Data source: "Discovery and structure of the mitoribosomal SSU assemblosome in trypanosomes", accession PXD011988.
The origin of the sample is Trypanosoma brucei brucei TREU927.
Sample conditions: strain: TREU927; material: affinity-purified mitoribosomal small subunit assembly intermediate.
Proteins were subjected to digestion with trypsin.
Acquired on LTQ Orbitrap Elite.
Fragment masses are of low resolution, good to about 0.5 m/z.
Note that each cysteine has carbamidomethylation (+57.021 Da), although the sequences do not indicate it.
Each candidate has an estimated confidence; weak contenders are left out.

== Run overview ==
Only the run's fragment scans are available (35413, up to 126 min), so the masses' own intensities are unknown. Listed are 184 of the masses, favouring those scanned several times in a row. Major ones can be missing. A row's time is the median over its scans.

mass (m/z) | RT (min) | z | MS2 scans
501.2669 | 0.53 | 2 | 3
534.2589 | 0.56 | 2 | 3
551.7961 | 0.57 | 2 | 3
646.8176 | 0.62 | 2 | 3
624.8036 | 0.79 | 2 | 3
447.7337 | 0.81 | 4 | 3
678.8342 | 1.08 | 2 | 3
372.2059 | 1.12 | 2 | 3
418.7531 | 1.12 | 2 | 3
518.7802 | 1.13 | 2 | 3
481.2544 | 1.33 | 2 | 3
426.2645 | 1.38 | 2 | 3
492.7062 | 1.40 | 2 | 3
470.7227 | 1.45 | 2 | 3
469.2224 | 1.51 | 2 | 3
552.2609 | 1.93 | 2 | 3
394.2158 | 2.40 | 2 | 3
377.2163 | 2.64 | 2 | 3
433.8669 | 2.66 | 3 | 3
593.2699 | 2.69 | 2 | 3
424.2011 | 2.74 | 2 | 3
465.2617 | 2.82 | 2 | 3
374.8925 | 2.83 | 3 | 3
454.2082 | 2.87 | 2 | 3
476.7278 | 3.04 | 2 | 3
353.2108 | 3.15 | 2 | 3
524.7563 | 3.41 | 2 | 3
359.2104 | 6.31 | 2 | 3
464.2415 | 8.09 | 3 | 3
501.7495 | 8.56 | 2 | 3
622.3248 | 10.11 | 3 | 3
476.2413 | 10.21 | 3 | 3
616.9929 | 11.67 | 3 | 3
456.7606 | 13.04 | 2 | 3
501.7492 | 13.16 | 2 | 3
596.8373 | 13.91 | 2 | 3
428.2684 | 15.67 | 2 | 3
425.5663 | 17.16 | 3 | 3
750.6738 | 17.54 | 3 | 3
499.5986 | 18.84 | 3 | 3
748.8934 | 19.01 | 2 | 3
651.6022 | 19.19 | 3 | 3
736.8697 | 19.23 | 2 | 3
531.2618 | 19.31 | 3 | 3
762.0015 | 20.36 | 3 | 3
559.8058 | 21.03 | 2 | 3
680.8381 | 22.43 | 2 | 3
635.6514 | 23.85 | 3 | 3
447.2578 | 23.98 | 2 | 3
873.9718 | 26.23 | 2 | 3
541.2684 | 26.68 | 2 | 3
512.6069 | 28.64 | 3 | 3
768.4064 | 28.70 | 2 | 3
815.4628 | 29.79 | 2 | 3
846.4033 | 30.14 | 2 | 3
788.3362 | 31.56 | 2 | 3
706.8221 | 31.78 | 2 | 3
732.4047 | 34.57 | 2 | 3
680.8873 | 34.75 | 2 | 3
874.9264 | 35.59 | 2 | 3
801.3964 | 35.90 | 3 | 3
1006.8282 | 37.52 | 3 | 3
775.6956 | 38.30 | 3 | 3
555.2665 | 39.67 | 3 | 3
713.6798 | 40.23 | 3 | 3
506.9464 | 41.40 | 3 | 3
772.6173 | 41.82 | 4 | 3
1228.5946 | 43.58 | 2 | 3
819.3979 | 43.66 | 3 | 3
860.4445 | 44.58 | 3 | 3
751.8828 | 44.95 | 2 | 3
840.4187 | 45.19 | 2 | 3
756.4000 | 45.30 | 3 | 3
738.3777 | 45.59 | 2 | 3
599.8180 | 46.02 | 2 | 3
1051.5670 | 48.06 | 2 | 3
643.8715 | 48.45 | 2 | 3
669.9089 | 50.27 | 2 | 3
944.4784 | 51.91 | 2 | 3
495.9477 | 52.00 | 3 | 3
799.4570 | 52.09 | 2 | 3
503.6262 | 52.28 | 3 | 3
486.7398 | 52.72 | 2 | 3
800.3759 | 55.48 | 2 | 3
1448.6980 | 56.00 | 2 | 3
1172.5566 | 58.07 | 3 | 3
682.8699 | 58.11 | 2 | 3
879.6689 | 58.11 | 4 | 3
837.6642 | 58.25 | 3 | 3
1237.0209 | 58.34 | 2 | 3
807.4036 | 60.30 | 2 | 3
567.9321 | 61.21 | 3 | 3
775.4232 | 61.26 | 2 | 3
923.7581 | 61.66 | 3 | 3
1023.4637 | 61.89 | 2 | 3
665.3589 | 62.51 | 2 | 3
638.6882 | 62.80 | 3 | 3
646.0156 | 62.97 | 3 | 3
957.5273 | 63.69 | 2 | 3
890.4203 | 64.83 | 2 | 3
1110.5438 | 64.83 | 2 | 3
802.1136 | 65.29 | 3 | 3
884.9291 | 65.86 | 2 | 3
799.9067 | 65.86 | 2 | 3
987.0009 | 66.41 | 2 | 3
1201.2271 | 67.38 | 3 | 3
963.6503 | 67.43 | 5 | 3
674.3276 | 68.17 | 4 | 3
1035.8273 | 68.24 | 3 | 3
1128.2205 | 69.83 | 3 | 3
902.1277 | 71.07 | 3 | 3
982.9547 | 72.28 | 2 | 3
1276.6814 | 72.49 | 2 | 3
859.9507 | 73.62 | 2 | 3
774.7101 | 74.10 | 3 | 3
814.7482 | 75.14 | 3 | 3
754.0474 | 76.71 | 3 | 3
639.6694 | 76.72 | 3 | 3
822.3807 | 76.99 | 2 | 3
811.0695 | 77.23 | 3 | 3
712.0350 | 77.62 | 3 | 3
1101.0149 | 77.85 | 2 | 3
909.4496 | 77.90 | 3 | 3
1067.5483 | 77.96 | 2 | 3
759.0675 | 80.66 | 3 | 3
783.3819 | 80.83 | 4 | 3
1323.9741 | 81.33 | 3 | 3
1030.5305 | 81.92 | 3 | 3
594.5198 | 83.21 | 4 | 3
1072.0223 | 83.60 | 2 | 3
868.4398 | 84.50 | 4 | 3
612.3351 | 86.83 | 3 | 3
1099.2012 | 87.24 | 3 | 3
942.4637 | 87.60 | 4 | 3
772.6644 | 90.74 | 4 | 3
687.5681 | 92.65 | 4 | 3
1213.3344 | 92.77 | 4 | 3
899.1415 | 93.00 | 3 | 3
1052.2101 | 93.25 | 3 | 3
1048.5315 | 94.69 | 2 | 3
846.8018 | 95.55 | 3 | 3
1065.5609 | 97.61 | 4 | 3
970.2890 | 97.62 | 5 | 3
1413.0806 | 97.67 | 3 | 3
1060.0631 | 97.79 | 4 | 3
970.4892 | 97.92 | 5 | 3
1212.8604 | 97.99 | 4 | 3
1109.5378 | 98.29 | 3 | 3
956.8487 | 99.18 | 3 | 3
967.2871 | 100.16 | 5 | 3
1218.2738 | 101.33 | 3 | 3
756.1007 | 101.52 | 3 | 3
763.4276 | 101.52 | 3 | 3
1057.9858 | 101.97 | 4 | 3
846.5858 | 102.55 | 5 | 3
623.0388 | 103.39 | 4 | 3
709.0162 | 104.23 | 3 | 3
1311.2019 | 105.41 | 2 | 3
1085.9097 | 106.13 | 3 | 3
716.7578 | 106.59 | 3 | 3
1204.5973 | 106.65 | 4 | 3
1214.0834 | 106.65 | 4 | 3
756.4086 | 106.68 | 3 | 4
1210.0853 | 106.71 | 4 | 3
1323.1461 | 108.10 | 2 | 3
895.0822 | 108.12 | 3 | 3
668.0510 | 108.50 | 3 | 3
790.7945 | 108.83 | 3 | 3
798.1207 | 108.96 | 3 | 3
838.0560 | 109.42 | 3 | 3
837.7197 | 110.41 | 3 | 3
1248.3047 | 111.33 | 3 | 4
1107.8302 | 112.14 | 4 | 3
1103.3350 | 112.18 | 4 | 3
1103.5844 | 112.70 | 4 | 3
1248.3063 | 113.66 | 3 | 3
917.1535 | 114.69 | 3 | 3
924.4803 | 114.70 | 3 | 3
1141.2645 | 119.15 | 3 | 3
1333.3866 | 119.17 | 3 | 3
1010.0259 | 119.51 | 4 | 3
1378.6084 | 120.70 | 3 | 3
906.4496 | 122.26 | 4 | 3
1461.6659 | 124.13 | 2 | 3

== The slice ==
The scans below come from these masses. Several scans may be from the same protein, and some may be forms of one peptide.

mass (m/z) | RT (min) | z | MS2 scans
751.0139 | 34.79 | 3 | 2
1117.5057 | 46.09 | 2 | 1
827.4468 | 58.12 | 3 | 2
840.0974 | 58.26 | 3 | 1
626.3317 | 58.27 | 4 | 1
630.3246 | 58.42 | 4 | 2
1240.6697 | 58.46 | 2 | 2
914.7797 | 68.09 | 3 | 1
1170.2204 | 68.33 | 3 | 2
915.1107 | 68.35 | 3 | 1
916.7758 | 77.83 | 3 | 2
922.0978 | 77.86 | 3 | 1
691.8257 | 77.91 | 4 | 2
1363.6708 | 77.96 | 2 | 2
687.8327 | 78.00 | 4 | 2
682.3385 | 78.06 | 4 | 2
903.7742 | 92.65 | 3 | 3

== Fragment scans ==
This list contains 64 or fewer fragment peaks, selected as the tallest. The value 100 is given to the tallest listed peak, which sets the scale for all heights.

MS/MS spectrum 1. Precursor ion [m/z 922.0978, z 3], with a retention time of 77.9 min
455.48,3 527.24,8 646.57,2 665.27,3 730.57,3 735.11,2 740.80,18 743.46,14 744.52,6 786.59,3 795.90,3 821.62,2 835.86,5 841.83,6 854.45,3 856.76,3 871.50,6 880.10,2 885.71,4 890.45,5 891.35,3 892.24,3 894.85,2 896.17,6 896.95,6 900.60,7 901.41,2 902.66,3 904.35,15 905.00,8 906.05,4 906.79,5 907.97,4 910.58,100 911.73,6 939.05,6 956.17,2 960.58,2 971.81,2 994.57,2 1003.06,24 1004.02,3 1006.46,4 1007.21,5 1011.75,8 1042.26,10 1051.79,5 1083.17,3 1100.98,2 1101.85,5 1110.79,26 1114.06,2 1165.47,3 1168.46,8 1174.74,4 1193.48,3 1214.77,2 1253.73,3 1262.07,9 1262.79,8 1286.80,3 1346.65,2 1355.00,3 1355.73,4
Labelled peaks: y19²⁺ (1110.79), y19³⁺ (740.80), y6 (743.46), y18²⁺ (1042.26), y22²⁺ (1262.07), b5-H2O (527.24), y6+i (744.52), y7 (871.50), y17²⁺ (1006.46), b14²⁺ (795.90), b12 (1346.65)
ID: QLGMDHALEEALMLSSEQPPLNFR plus a potassium ion in place of a proton (+37.956 Da), site not determined
Confidence: 90%
Next best: none
From: Uncharacterized protein (Tb10.389.1710, Q389D7)

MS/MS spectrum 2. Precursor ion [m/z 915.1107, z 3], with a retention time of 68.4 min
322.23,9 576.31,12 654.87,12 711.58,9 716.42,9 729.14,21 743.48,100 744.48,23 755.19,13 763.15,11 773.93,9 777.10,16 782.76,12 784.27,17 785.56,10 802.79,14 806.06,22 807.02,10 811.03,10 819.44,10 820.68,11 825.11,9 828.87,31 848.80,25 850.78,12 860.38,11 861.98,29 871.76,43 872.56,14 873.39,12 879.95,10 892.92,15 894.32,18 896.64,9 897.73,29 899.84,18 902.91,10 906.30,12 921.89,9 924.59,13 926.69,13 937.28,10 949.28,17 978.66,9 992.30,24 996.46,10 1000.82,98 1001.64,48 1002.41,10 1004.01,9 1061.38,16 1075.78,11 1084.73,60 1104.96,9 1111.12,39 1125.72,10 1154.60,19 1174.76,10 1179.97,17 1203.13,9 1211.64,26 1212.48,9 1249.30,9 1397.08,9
Compared with scan 1, this peptide measures about 20.96 Da lighter. Recurring here: that scan's y6 and y7. Shifted by that mass, divided by the ion's charge: scan 1's b14²⁺ to 785.56.
Labelled peaks: y6 (743.48), y8 (1000.82), y8+i (1001.64), y7 (871.76), b15²⁺ or y22-H2O³⁺ (828.87), b22²⁺ (1211.64), b18-H2O²⁺ (992.30), y6+i (744.48), b13²⁺ (729.14), y10 (1174.76), b10 (1125.72), b14²⁺ (785.56), b17²⁺ (937.28), y2 (322.23), b9-H2O (978.66)
ID: Q(+0.98)LGMDHALEEALM(+15.99)LSSEQPPLNFR
Confidence: 75%
Next best: none
From: Uncharacterized protein (Tb10.389.1710, Q389D7), if the peptide is right

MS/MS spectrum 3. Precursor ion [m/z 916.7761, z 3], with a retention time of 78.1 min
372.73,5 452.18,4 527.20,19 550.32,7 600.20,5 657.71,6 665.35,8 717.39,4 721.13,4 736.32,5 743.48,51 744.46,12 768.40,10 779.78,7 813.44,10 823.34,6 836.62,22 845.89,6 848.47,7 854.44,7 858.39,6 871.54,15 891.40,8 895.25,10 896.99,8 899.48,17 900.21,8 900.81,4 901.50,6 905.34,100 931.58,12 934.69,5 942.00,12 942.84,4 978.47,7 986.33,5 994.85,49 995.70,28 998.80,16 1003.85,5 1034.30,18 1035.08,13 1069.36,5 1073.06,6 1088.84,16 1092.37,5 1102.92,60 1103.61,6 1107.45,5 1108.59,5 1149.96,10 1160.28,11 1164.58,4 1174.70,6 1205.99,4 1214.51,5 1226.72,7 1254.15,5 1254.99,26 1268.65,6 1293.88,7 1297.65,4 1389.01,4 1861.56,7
Relative to scan 1, this peptide measures about 15.97 Da lighter. The peaks in common include that scan's y6 and y7. Shifted by that mass, divided by the ion's charge: that scan's y17²⁺ to 998.80, y18²⁺ to 1034.30, y19²⁺ to 1102.92, y22²⁺ to 1254.15.
Labelled peaks: y19²⁺ (1102.92), y6 (743.48), b18-H2O²⁺ or b18-NH3²⁺ (994.85), y22³⁺ (836.62), b5-H2O (527.20), y18²⁺ (1034.30), y17²⁺ (998.80), y7 (871.54), y6+i (744.46), y16²⁺ (942.00), y20²⁺ (1160.28), b6-NH3 (665.35), b9-NH3 (978.47), y7-NH3 (854.44), b8-H2O (848.47), y10 (1174.70), b7-NH3 (736.32), y22²⁺ (1254.15)
ID: QLGMDHALEEALMLSSEQPPLNFR + a sodium ion in place of a proton (+21.982 Da) (site open)
Confidence: 90%
Next best: none
From: Uncharacterized protein (Tb10.389.1710, Q389D7)

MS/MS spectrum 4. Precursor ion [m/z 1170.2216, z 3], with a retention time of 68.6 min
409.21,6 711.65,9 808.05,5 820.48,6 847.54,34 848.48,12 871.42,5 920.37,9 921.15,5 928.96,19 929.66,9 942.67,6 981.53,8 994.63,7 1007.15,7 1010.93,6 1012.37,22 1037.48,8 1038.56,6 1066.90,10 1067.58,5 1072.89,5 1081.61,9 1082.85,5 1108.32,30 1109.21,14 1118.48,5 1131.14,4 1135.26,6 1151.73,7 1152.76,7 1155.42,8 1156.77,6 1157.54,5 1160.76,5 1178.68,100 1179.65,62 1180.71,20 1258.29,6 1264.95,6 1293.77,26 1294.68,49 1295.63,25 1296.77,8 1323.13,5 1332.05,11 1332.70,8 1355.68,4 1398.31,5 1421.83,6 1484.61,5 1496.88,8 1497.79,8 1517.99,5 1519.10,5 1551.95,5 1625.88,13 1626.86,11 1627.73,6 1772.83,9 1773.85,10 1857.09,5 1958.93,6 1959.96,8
Labelled peaks: y10 (1178.68), b12 (1294.68), y7 (847.54), y19²⁺ (1108.32), y11 (1293.77), b12+i (1295.63), y27³⁺ (1012.37), b15 (1625.88), y7+i (848.48), b15+i (1626.86), b24²⁺ (1332.05), y28³⁺ (1066.90), b16+i (1773.85), y12²⁺ (711.65), b16 (1772.83), y9 (1081.61), b18+i (1959.96), b9 (981.53), b14 (1496.88), b14+i (1497.79), a11 (1151.73), y8 (994.63), y17²⁺ (1007.15), y12 (1421.83), y16²⁺ (942.67), y3 (409.21), b18 (1958.93), b23²⁺ (1258.29), y20-H2O²⁺ (1156.77), y10-H2O (1160.76), y27²⁺ (1517.99)
ID: (-17.03)-QAEYPPVGRPTDAMEFGEEKDPSFPLVESFR
Confidence: 99%
Next best: none
From: Uncharacterized protein (Tb10.389.1710, Q389D7)

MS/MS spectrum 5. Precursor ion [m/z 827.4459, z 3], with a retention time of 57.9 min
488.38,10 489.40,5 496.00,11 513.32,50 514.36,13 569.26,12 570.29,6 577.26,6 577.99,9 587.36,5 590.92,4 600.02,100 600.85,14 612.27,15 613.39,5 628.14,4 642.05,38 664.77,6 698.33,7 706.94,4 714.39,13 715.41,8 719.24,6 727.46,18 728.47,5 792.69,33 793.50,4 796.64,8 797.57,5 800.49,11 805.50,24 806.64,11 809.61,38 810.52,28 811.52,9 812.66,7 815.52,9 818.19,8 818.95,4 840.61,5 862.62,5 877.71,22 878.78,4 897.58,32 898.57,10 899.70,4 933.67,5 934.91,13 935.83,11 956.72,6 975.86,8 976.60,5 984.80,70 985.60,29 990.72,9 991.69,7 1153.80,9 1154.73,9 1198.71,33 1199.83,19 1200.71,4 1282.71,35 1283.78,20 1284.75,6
Labelled peaks: y11²⁺ (600.02), b19²⁺ (984.80), y4 (513.32), b12²⁺ (642.05), b12 (1282.71), b15²⁺ (792.69), y11 (1198.71), y8 (897.58), b17²⁺ (877.71), b12+i (1283.78), y11+i (1199.83), y6 (727.46), y5 (612.27), b18²⁺ (934.91), y4+i (514.36), b10²⁺ (496.00), y8+i (898.57), b10 (990.72), b11²⁺ (577.26), y18²⁺ (956.72), y7 (840.61), y5+i (613.39), b8 (862.62), b9 (933.67), y6+i (728.47), y11-H2O²⁺ (590.92)
ID: RPTLTPPVAGYEPGFGLDVPQLR
Confidence: 99%
Next best: none
From: Uncharacterized protein (Tb10.389.1710, Q389D7)

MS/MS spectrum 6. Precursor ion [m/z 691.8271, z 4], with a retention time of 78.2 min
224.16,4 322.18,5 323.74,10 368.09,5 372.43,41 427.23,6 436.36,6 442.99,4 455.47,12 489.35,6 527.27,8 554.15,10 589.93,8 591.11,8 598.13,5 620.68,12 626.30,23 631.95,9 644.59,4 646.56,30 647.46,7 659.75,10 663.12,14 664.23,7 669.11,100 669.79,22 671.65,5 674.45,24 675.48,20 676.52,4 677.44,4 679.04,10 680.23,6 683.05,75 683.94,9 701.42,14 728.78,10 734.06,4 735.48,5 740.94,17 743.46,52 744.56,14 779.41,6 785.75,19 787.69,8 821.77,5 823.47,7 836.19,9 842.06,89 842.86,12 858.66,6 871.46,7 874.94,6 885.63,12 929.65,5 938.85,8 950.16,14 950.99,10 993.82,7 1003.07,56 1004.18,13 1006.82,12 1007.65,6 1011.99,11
Same neutral mass as scan 1, in a different charge state and at about the same time. A modification may sit on another residue here, which would move the fragments between the two sites. Shared peaks include scan 1's y6, y7, y17²⁺ and y19³⁺.
Labelled peaks: y22³⁺ (842.06), y6 (743.46), y6²⁺ (372.43), y5 (646.56), y13²⁺ (785.75), y19³⁺ (740.94), y6+i (744.56), y16²⁺ (950.16), y17²⁺ (1006.82), y15²⁺ (885.63), y12²⁺ (728.78), y5²⁺ (323.74), b5-H2O (527.27), y7 (871.46), y5+i (647.46), y2 (322.18), b2-H2O (224.16)
ID: QLGMDHALEEALMLSSEQPPLNFR, carrying a potassium ion in place of a proton (+37.956 Da) at an undetermined site
Confidence: 90%
Next best: none
From: Uncharacterized protein (Tb10.389.1710, Q389D7)

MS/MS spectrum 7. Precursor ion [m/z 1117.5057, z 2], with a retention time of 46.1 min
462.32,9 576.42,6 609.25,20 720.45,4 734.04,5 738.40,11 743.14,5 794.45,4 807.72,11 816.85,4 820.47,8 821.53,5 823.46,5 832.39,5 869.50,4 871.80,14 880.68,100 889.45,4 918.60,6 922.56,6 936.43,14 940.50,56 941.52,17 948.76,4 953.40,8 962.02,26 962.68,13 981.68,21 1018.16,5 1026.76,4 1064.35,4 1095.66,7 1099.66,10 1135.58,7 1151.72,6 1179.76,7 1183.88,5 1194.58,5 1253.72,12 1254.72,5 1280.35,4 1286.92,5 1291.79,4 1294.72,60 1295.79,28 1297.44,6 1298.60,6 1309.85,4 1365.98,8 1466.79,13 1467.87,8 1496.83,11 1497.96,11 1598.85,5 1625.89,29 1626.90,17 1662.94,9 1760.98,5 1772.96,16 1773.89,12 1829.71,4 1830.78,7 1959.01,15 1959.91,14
Compared with scan 4, this peptide measures about 1274.65 Da lighter. Shared peaks include that scan's b9, b12, b14, b15, b16 and b18. Shifted by that mass, divided by the ion's charge: that scan's y27²⁺ to 880.68 (y16²⁺ here).
Labelled peaks: y16²⁺ (880.68), b12 (1294.72), y8 (940.50), b15 (1625.89), b12+i (1295.79), y17²⁺ (962.02), b9 (981.68), y5 (609.25), y8+i (941.52), b15+i (1626.90), b16 (1772.96), b18 (1959.01), b18+i (1959.91), y13 (1466.79), b16+i (1773.89), y11 (1253.72), b14 (1496.83), y6 (738.40), b14+i (1497.96), y4 (462.32), y15 (1662.94), y13+i (1467.87), b11 (1179.76), a11 (1151.72), y8-H2O (922.56), y11+i (1254.72), y13²⁺ (734.04), y7 (869.50), y18²⁺ (1026.76), y6-H2O (720.45)
ID: (-17.03)-QAEYPPVGRPTDAMEFGEEK
Confidence: 99%
Next best: none
From: Uncharacterized protein (Tb10.389.1710, Q389D7)

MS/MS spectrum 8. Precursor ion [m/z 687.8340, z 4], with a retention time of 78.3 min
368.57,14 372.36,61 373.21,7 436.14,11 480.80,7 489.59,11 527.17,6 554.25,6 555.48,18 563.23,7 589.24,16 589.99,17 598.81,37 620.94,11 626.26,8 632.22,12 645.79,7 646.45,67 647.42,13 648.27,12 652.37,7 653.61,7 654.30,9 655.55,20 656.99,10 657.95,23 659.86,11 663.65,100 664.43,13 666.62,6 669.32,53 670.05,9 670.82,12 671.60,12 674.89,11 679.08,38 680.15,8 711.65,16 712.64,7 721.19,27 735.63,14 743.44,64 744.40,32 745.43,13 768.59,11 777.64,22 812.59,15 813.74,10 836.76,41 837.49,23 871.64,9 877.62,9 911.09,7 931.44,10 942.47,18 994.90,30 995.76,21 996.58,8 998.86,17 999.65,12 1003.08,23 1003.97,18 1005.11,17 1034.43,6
Same neutral mass as scan 3, in a different charge state and at about the same time. A modification may sit on another residue here, which would move the fragments between the two sites. Shared peaks include scan 3's y6, y7, y17²⁺, y18²⁺ and y22³⁺.
Labelled peaks: y5 (646.45), y6 (743.44), y6²⁺ (372.36), y22³⁺ (836.76), y6+i (744.40), y12²⁺ (721.19), y13²⁺ (777.64), y9²⁺ (555.48), y17²⁺ (998.86), y5+i (647.42), y3 (436.14), y7 (871.64), y15²⁺ (877.62), b5-H2O (527.17), y18²⁺ (1034.43)
ID: QLGMDHALEEALMLSSEQPPLNFR and a sodium ion in place of a proton (+21.982 Da), position not fixed by the fragments
Confidence: 90%
Next best: none
From: Uncharacterized protein (Tb10.389.1710, Q389D7)

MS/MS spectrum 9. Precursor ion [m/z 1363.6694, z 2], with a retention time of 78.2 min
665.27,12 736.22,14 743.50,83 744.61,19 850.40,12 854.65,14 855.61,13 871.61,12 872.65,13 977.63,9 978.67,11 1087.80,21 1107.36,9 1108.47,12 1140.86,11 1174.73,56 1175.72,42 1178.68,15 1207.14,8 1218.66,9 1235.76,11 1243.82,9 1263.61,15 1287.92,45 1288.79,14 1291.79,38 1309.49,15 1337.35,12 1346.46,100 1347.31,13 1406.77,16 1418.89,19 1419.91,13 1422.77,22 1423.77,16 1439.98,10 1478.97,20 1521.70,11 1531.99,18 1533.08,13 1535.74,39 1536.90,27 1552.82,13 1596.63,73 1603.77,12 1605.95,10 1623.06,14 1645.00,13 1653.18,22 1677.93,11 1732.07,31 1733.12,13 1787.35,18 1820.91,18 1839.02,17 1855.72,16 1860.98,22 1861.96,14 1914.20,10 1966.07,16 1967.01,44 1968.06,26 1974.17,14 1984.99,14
Relative to scan 3, the neutral mass is about 21.98 Da lighter. The peaks in common include scan 3's y6, y7 and y10.
Labelled peaks: y6 (743.50), y10 (1174.73), y11 (1287.92), b18-NH3 (1967.01), y10+i (1175.72), b12-NH3 (1291.79), y15 (1732.07), b18-NH3+i (1968.06), y16 (1860.98), b13-NH3 (1422.77), y9 (1087.80), y6+i (744.61), y12 (1418.89), y13 (1531.99), b17-NH3 (1839.02), b18-H2O (1966.07), b13-NH3+i (1423.77), b11-NH3 (1178.68), y16+i (1861.96), y11+i (1288.79), b15-NH3 (1623.06), y7-NH3 (854.65), y17 (1974.17), y12+i (1419.91), b14 (1552.82), y13+i (1533.08), y15+i (1733.12), b6-NH3 (665.27), y7 (871.61), b9-NH3 (978.67), b13 (1439.98), b9-H2O (977.63)
ID: QLGMDHALEEALMLSSEQPPLNFR
Confidence: 90%
Next best: none
From: Uncharacterized protein (Tb10.389.1710, Q389D7)

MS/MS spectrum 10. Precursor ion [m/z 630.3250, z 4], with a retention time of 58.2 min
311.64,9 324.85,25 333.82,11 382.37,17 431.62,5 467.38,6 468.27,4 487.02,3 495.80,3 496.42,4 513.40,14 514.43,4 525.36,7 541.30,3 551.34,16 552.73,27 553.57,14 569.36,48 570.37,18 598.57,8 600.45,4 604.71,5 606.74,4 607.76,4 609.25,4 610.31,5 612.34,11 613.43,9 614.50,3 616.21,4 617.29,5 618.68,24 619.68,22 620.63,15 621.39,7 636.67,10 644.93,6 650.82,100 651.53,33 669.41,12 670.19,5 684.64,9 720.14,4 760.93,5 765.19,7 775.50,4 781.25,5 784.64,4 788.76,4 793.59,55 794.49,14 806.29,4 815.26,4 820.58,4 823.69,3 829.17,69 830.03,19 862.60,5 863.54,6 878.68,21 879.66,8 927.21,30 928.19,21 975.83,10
Compared with scan 5, the neutral mass is about 37.96 Da heavier. Shared peaks include that scan's b8, y4 and y5. Shifted by that mass, divided by the ion's charge: scan 5's y11²⁺ to 618.68, y18²⁺ to 975.83.
Labelled peaks: y15²⁺ (829.17), y14²⁺ (793.59), b5 (569.36), y17²⁺ (927.21), y11²⁺ (618.68), y16²⁺ or y7 (878.68), b5+i (570.37), b7²⁺ (382.37), b5-H2O (551.34), y4 (513.40), y5 (612.34), b6²⁺ (333.82), y18²⁺ (975.83), b8 (862.60), y4+i (514.43)
ID: RPTLTPPVAGYEPGFGLDVPQLR, carrying a calcium ion in place of two protons (+37.947 Da) at an undetermined site
Confidence: 90%
Next best: none
From: Uncharacterized protein (Tb10.389.1710, Q389D7)

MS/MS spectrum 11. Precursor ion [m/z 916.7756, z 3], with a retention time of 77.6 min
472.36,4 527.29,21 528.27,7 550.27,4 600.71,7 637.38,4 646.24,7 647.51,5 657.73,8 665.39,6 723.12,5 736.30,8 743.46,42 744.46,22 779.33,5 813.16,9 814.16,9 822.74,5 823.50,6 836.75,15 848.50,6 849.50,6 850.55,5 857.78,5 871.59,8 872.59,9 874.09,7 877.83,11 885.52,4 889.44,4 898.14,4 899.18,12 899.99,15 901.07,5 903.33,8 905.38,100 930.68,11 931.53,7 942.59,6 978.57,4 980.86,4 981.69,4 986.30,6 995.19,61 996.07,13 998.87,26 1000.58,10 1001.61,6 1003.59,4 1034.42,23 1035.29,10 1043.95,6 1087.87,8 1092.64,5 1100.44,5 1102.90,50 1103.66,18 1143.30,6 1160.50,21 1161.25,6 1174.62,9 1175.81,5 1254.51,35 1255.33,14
The same precursor as scan 3 and at about the same time. The peaks in common include that scan's y7, y10, y17²⁺, y18²⁺, y19²⁺, y20²⁺, y22²⁺ and y22³⁺.
Labelled peaks: y19²⁺ (1102.90), y6 (743.46), y22²⁺ (1254.51), y17²⁺ (998.87), y18²⁺ (1034.42), y6+i (744.46), b5-H2O (527.29), y20²⁺ (1160.50), y22³⁺ (836.75), b17-H2O²⁺ (930.68), y15²⁺ (877.83), y8 (1000.58), y10 (1174.62), y7 (871.59), b7-NH3 (736.30), b8-H2O (848.50), y8+i (1001.61), y10+i (1175.81), b18²⁺ (1003.59)
ID: QLGMDHALEEALMLSSEQPPLNFR with a sodium ion in place of a proton (+21.982 Da); the site is not settled
Confidence: 90%
Next best: none
From: Uncharacterized protein (Tb10.389.1710, Q389D7)

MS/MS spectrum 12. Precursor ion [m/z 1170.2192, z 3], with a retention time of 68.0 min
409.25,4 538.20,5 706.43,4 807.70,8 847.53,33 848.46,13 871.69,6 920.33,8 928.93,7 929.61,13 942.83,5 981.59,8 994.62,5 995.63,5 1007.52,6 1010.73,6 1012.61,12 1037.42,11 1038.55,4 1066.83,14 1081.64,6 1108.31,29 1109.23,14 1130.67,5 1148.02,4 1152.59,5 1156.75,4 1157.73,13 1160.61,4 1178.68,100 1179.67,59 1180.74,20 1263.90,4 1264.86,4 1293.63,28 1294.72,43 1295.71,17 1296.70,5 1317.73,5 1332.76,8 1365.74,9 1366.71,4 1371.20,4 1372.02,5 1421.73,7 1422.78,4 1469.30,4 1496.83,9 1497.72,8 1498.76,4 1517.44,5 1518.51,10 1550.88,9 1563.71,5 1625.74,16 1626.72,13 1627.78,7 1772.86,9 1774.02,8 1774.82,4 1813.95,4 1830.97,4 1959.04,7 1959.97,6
Same precursor as scan 4. Recurring here: scan 4's y9, y10, y11, y12, y16²⁺, y19²⁺, y27³⁺ and y28³⁺.
Labelled peaks: y10 (1178.68), b12 (1294.72), y7 (847.53), y19²⁺ (1108.31), y11 (1293.63), b12+i (1295.71), b15 (1625.74), y28³⁺ (1066.83), b15+i (1626.72), y7+i (848.46), y27³⁺ (1012.61), b16 (1772.86), y13 (1550.88), b13 (1365.74), b14 (1496.83), b9 (981.59), b16+i (1774.02), b14+i (1497.72), b18 (1959.04), y12 (1421.73), y9 (1081.64), b18+i (1959.97), y16²⁺ (942.83), y4 (538.20), y8 (994.62), y20-H2O²⁺ (1156.75), y26²⁺ (1469.30), y10-H2O (1160.61), y12+i (1422.78), b13+i (1366.71), y3 (409.25)
ID: (-17.03)-QAEYPPVGRPTDAMEFGEEKDPSFPLVESFR
Confidence: 99%
Next best: none
From: Uncharacterized protein (Tb10.389.1710, Q389D7)

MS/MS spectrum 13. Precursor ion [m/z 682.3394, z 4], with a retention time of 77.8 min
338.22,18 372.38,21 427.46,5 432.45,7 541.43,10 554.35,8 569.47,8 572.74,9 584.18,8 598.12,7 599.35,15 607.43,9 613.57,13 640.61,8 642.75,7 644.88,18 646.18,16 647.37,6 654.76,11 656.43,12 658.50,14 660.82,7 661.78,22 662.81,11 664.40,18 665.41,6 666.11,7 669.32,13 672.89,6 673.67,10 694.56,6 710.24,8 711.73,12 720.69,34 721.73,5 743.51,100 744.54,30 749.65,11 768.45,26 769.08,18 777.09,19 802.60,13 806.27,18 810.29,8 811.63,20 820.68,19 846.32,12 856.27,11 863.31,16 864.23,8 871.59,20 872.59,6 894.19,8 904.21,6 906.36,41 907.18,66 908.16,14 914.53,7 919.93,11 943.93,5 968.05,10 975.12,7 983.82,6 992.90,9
Against scan 11, the neutral mass is about 21.98 Da lighter. The peaks in common include that scan's y6 and y7. Shifted by that mass, divided by the ion's charge: scan 11's b18²⁺ to 992.90.
Labelled peaks: y6 (743.51), b13²⁺ (720.69), y6+i (744.54), y6²⁺ (372.38), y7 (871.59), b15-H2O²⁺ (811.63), b15²⁺ (820.68), b14²⁺ (777.09), b6-H2O (664.40), b12²⁺ (654.76), b18²⁺ (992.90), y12²⁺ (710.24), y7+i (872.59)
ID: QLGMDHALEEALMLSSEQPPLNFR
Confidence: 90%
Next best: none
From: Uncharacterized protein (Tb10.389.1710, Q389D7)

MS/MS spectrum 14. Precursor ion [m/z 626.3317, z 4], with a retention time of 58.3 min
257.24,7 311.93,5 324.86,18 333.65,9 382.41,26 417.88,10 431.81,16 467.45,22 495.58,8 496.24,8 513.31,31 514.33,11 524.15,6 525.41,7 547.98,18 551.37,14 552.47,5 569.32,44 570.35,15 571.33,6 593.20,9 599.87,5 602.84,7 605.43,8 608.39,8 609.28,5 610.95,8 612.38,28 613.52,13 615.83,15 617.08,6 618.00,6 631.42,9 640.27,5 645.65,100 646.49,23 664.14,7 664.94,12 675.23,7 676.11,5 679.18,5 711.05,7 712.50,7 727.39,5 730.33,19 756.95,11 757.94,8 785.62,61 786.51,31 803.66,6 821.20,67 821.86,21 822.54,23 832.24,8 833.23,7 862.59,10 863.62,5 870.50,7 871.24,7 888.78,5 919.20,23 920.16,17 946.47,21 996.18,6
Labelled peaks: no assignments
ID: unidentified

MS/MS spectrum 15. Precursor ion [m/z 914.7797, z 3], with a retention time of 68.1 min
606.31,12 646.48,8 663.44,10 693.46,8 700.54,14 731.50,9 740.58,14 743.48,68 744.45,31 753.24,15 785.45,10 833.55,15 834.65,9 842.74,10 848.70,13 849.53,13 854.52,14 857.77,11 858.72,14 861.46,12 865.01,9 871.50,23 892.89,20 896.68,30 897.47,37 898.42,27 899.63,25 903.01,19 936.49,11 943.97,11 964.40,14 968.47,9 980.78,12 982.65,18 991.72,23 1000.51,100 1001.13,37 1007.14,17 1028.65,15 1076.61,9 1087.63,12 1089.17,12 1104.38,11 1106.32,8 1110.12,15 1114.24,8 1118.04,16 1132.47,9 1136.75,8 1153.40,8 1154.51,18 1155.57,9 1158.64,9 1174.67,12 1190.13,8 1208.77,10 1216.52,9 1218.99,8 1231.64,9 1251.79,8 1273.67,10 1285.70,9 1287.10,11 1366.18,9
Compared with scan 9, the neutral mass is about 15.99 Da heavier. The peaks in common include that scan's y6, y7, y9 and y10.
Labelled peaks: y8 (1000.51), y6 (743.48), y6+i (744.45), y7 (871.50), b7 (753.24), y10 (1174.67), y9 (1087.63), b17²⁺ (936.49), y5 (646.48)
ID: QLGMDHALEEALM(+15.99)LSSEQPPLNFR
Confidence: 60%
Next best: QLGM(+15.99)DHALEEALMLSSEQPPLNFR (30%)
From: Uncharacterized protein (Tb10.389.1710, Q389D7)

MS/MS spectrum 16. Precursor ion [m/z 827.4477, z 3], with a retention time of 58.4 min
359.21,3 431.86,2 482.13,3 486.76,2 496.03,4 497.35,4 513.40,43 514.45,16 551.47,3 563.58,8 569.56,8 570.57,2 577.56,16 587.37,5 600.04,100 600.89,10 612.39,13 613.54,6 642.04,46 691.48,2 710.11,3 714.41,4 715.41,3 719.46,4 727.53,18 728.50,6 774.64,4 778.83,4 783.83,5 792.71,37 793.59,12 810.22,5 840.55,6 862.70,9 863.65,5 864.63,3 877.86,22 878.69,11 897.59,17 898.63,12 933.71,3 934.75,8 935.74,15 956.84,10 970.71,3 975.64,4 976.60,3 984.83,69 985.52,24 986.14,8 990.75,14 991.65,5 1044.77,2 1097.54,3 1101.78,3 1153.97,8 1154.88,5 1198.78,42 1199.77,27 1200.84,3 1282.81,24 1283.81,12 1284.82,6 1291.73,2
Same precursor as scan 5. Recurring here: that scan's y4, y5, y6, y7, y8, y11, y11²⁺ and y18²⁺.
Labelled peaks: y11²⁺ (600.04), b19²⁺ (984.83), b12²⁺ (642.04), y4 (513.40), y11 (1198.78), b15²⁺ (792.71), y11+i (1199.77), b12 (1282.81), b17²⁺ (877.86), y6 (727.53), y8 (897.59), b11²⁺ (577.56), y4+i (514.45), b10 (990.75), y5 (612.39), b12+i (1283.81), y8+i (898.63), y18²⁺ (956.84), b8 (862.70), b22²⁺ or y22-H2O²⁺ (1153.97), b5 (569.56), y6+i (728.50), y7 (840.55), y5+i (613.54), b10+i (991.65), b8+i (863.65), y15²⁺ (810.22), b19-H2O²⁺ (975.64), b10²⁺ (496.03), y14²⁺ (774.64), b9 (933.71), y10 (1101.78), b8²⁺ (431.86), y9 (1044.77), b5+i (570.57)
ID: RPTLTPPVAGYEPGFGLDVPQLR
Confidence: 99%
Next best: none
From: Uncharacterized protein (Tb10.389.1710, Q389D7)

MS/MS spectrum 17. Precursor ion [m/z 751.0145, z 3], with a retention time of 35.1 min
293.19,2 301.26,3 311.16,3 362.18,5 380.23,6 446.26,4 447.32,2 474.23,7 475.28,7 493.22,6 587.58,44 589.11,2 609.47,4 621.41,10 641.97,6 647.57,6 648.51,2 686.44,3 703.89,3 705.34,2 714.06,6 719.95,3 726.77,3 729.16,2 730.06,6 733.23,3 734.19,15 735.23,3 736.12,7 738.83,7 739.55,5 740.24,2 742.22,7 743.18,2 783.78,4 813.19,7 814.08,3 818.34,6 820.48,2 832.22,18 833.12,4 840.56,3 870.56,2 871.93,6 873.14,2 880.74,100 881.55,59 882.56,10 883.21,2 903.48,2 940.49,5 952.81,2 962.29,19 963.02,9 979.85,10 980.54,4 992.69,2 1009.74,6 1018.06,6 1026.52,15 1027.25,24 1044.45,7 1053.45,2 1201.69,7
Against scan 7, the neutral mass is about 17.02 Da heavier. Shared peaks include scan 7's y5, y8, y13²⁺, y16²⁺, y17²⁺ and y18²⁺.
Labelled peaks: y16²⁺ (880.74), y16³⁺ (587.58), y17²⁺ (962.29), y15²⁺ (832.22), y13²⁺ (734.19), y18²⁺ (1026.52), b18-H2O²⁺ or b18-NH3²⁺ (979.85), b4-H2O (474.23), y8 (940.49), b9-H2O (980.54), y5 (609.47), b3-H2O (311.16), b6 (686.44), y12²⁺ (705.34), b5 (589.11)
ID: QAEYPPVGRPTDAMEFGEEK
Confidence: 99%
Next best: none
From: Uncharacterized protein (Tb10.389.1710, Q389D7)

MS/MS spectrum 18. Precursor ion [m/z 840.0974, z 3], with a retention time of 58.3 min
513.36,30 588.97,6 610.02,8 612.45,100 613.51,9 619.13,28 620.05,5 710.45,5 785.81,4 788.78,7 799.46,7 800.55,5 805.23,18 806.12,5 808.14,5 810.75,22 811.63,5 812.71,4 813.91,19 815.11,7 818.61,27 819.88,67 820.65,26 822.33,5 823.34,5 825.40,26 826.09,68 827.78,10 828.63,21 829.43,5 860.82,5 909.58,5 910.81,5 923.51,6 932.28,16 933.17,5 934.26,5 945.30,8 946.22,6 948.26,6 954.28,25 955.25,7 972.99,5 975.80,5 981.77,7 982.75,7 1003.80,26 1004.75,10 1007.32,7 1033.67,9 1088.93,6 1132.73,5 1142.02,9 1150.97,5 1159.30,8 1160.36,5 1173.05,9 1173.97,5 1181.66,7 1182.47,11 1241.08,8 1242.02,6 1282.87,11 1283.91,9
Labelled peaks: y5 (612.45), y15-H2O²⁺ (819.88), y4 (513.36), y11²⁺ (619.13), b19²⁺ (1003.80), b18²⁺ (954.28), b12 (1282.87), b12+i (1283.91), y5+i (613.51), y11-H2O²⁺ (610.02), y22²⁺ (1181.66), y18²⁺ (975.80)
ID: RPTLTPPVAGYEPGFGLDVPQLR with a calcium ion in place of two protons (+37.947 Da) (unlocalised)
Confidence: 40%
Next best: none
From: Uncharacterized protein (Tb10.389.1710, Q389D7), if the peptide is right

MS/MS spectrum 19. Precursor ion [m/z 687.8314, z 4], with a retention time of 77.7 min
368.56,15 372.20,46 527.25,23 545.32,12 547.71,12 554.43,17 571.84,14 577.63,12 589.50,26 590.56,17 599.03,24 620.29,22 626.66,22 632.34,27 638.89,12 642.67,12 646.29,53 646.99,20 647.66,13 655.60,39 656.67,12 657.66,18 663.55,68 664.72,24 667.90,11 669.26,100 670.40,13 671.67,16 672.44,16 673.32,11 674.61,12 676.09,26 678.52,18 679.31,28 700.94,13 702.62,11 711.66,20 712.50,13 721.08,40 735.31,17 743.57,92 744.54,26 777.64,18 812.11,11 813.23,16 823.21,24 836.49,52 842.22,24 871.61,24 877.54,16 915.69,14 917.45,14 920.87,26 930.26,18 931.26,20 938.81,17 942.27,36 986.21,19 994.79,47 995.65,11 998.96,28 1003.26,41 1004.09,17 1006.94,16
The same neutral mass as scan 11, at another charge and at about the same time. A modification may sit on another residue here, which would move the fragments between the two sites. Shared peaks include that scan's b18²⁺, y6, y7, y15²⁺ and y22³⁺.
Labelled peaks: y6 (743.57), y5 (646.29), y22³⁺ (836.49), b18-H2O²⁺ (994.79), b18²⁺ (1003.26), y12²⁺ (721.08), y16²⁺ (942.27), y6+i (744.54), y7 (871.61), y14²⁺ (813.23), y15²⁺ (877.54), b5 (545.32)
ID: QLGMDHALEEALMLSSEQPPLNFR with a sodium ion in place of a proton (+21.982 Da) (unlocalised)
Confidence: 90%
Next best: none
From: Uncharacterized protein (Tb10.389.1710, Q389D7)

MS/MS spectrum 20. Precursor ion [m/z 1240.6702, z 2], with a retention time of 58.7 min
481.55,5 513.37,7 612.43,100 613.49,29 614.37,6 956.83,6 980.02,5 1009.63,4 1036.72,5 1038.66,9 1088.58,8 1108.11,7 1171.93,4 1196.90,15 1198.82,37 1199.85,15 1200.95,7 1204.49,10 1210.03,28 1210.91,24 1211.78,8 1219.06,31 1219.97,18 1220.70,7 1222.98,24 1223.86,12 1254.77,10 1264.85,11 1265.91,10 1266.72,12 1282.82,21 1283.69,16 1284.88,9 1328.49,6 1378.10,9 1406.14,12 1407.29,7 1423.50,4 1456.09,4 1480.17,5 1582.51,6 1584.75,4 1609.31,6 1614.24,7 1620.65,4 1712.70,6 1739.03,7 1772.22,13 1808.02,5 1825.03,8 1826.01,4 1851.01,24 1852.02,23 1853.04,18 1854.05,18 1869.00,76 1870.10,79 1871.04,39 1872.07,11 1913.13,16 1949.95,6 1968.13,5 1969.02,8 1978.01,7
Same neutral mass as scan 16, at another charge and at about the same time. Shared peaks include scan 16's b12, y4, y5, y11 and y18²⁺.
Labelled peaks: y5 (612.43), b18+i (1870.10), b18 (1869.00), y11 (1198.82), y5+i (613.49), b18-H2O (1851.01), b12 (1282.82), b12+i (1283.69), y11+i (1199.85), b12-H2O (1264.85), a12 (1254.77), b12-H2O+i (1265.91), y4 (513.37), b19-H2O (1949.95), y18²⁺ (956.83), b19 (1968.13)
ID: RPTLTPPVAGYEPGFGLDVPQLR
Confidence: 60%
Next best: none
From: Uncharacterized protein (Tb10.389.1710, Q389D7), if the peptide is right

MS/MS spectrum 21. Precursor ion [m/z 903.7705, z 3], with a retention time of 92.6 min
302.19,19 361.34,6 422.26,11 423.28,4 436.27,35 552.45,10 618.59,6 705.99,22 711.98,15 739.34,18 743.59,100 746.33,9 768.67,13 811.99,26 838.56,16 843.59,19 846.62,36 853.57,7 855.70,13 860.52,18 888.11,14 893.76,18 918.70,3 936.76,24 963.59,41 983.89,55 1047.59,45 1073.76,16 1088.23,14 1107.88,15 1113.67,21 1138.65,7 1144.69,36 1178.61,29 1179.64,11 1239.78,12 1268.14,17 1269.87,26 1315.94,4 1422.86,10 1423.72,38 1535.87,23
Relative to scan 9, this peptide measures about 17.03 Da lighter. Shared peaks include that scan's y6. Moved by the same mass: scan 9's b13 to 1422.86, b14 to 1535.87.
Labelled peaks: y6 (743.59), b18²⁺ (983.89), b16-H2O²⁺ (846.62), y3 (436.27), b11 (1178.61), y11-H2O (1269.87), b15²⁺ (811.99), b14 (1535.87), b23²⁺ (1268.14), b13²⁺ (711.98), b16²⁺ (855.70), b14²⁺ (768.67), b11+i (1179.64), b13 (1422.86), y7-H2O (853.57)
ID: (-17.03)-QLGMDHALEEALMLSSEQPPLNFR
Confidence: 90%
Next best: none
From: Uncharacterized protein (Tb10.389.1710, Q389D7)

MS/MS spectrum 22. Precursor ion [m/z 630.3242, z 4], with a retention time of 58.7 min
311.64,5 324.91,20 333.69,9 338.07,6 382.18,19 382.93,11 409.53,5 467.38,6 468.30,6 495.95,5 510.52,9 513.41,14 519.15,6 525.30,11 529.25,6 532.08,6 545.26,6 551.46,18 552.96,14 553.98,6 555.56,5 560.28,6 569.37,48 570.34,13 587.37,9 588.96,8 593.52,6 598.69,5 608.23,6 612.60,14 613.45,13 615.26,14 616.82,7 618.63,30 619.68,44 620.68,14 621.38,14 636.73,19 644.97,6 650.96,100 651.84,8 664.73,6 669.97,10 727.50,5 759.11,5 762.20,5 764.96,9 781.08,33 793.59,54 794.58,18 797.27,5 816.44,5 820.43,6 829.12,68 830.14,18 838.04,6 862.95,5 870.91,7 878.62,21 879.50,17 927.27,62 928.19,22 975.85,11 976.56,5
The same precursor as scan 10. Shared peaks include scan 10's b5, y4, y5, y11²⁺, y14²⁺, y15²⁺, y17²⁺ and y18²⁺.
Labelled peaks: y15²⁺ (829.12), y17²⁺ (927.27), y14²⁺ (793.59), b5 (569.37), y11²⁺ (618.63), y7 or y16²⁺ (878.62), b5-H2O (551.46), y4 (513.41), y5 (612.60), b5+i (570.34), y18²⁺ (975.85), y13²⁺ (764.96)
ID: RPTLTPPVAGYEPGFGLDVPQLR, carrying a calcium ion in place of two protons (+37.947 Da) at an undetermined site
Confidence: 90%
Next best: none
From: Uncharacterized protein (Tb10.389.1710, Q389D7)

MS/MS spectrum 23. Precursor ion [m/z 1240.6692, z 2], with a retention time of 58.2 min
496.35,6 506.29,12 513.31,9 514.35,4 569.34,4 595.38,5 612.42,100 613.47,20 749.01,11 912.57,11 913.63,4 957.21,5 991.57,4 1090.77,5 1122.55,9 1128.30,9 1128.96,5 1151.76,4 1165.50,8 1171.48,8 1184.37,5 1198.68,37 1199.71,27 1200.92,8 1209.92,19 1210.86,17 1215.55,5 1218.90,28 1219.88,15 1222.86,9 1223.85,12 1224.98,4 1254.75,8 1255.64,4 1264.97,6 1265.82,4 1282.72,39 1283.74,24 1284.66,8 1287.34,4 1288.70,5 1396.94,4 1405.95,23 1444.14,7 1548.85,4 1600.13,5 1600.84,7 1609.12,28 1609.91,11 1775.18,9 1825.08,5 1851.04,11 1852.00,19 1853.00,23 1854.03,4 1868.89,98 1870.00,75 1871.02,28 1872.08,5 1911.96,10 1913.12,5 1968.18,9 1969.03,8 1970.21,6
Same neutral mass as scan 16, at another charge and at about the same time. Shared peaks include scan 16's b5, b12, y4, y5 and y11.
Labelled peaks: y5 (612.42), b18 (1868.89), b18+i (1870.00), b12 (1282.72), y11 (1198.68), y11+i (1199.71), b12+i (1283.74), b18-NH3+i (1853.00), y5+i (613.47), b18-NH3 (1852.00), b18-H2O (1851.04), y18 (1911.96), b19 (1968.18), y4 (513.31), b19+i (1969.03), a12 (1254.75), y15-H2O (1600.84), y4-NH3 (496.35), y5-NH3 (595.38), y18+i (1913.12), b5 (569.34), y4+i (514.35)
ID: RPTLTPPVAGYEPGFGLDVPQLR
Confidence: 60%
Next best: none
From: Uncharacterized protein (Tb10.389.1710, Q389D7), if the peptide is right

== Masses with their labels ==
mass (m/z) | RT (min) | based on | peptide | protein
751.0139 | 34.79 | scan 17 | QAEYPPVGRPTDAMEFGEEK | Uncharacterized protein (Q389D7)
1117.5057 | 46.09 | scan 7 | (-17.03)-QAEYPPVGRPTDAMEFGEEK | Uncharacterized protein (Q389D7)
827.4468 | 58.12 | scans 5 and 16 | RPTLTPPVAGYEPGFGLDVPQLR | Uncharacterized protein (Q389D7)
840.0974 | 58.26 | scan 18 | RPTLTPPVAGYEPGFGLDVPQLR and a calcium ion in place of two protons (+37.947 Da), position not fixed by the fragments (only a guess) | Uncharacterized protein (Q389D7), if the peptide is right
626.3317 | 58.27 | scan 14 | unknown | -
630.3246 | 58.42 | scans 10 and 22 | RPTLTPPVAGYEPGFGLDVPQLR and a calcium ion in place of two protons (+37.947 Da), position not fixed by the fragments | Uncharacterized protein (Q389D7)
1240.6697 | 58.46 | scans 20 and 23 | RPTLTPPVAGYEPGFGLDVPQLR (uncertain) | Uncharacterized protein (Q389D7), if the peptide is right
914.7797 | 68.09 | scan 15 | QLGMDHALEEALM(+15.99)LSSEQPPLNFR (site uncertain) | Uncharacterized protein (Q389D7)
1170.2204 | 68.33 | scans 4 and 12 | (-17.03)-QAEYPPVGRPTDAMEFGEEKDPSFPLVESFR | Uncharacterized protein (Q389D7)
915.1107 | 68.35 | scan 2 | Q(+0.98)LGMDHALEEALM(+15.99)LSSEQPPLNFR (uncertain) | Uncharacterized protein (Q389D7), if the peptide is right
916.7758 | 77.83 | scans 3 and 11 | QLGMDHALEEALMLSSEQPPLNFR with a sodium ion in place of a proton (+21.982 Da) (unlocalised) | Uncharacterized protein (Q389D7)
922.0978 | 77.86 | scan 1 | QLGMDHALEEALMLSSEQPPLNFR, carrying a potassium ion in place of a proton (+37.956 Da) at an undetermined site | Uncharacterized protein (Q389D7)
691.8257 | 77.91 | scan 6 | QLGMDHALEEALMLSSEQPPLNFR plus a potassium ion in place of a proton (+37.956 Da), site not determined | Uncharacterized protein (Q389D7)
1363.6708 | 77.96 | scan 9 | QLGMDHALEEALMLSSEQPPLNFR | Uncharacterized protein (Q389D7)
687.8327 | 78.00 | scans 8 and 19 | QLGMDHALEEALMLSSEQPPLNFR and a sodium ion in place of a proton (+21.982 Da), position not fixed by the fragments | Uncharacterized protein (Q389D7)
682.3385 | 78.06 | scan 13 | QLGMDHALEEALMLSSEQPPLNFR | Uncharacterized protein (Q389D7)
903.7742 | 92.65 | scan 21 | (-17.03)-QLGMDHALEEALMLSSEQPPLNFR | Uncharacterized protein (Q389D7)

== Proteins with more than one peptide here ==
- Scans 1, 3, 4, 5, 6, 7, 8, 9, 10, 11, 12, 13, 15, 16, 17, 19, 21 and 22: 4 peptides of Uncharacterized protein (Tb10.389.1710, Q389D7). These scans cover residues 102-148 and 151-181 of its 289 residues. Scans 2, 18, 20 and 23 may belong here too.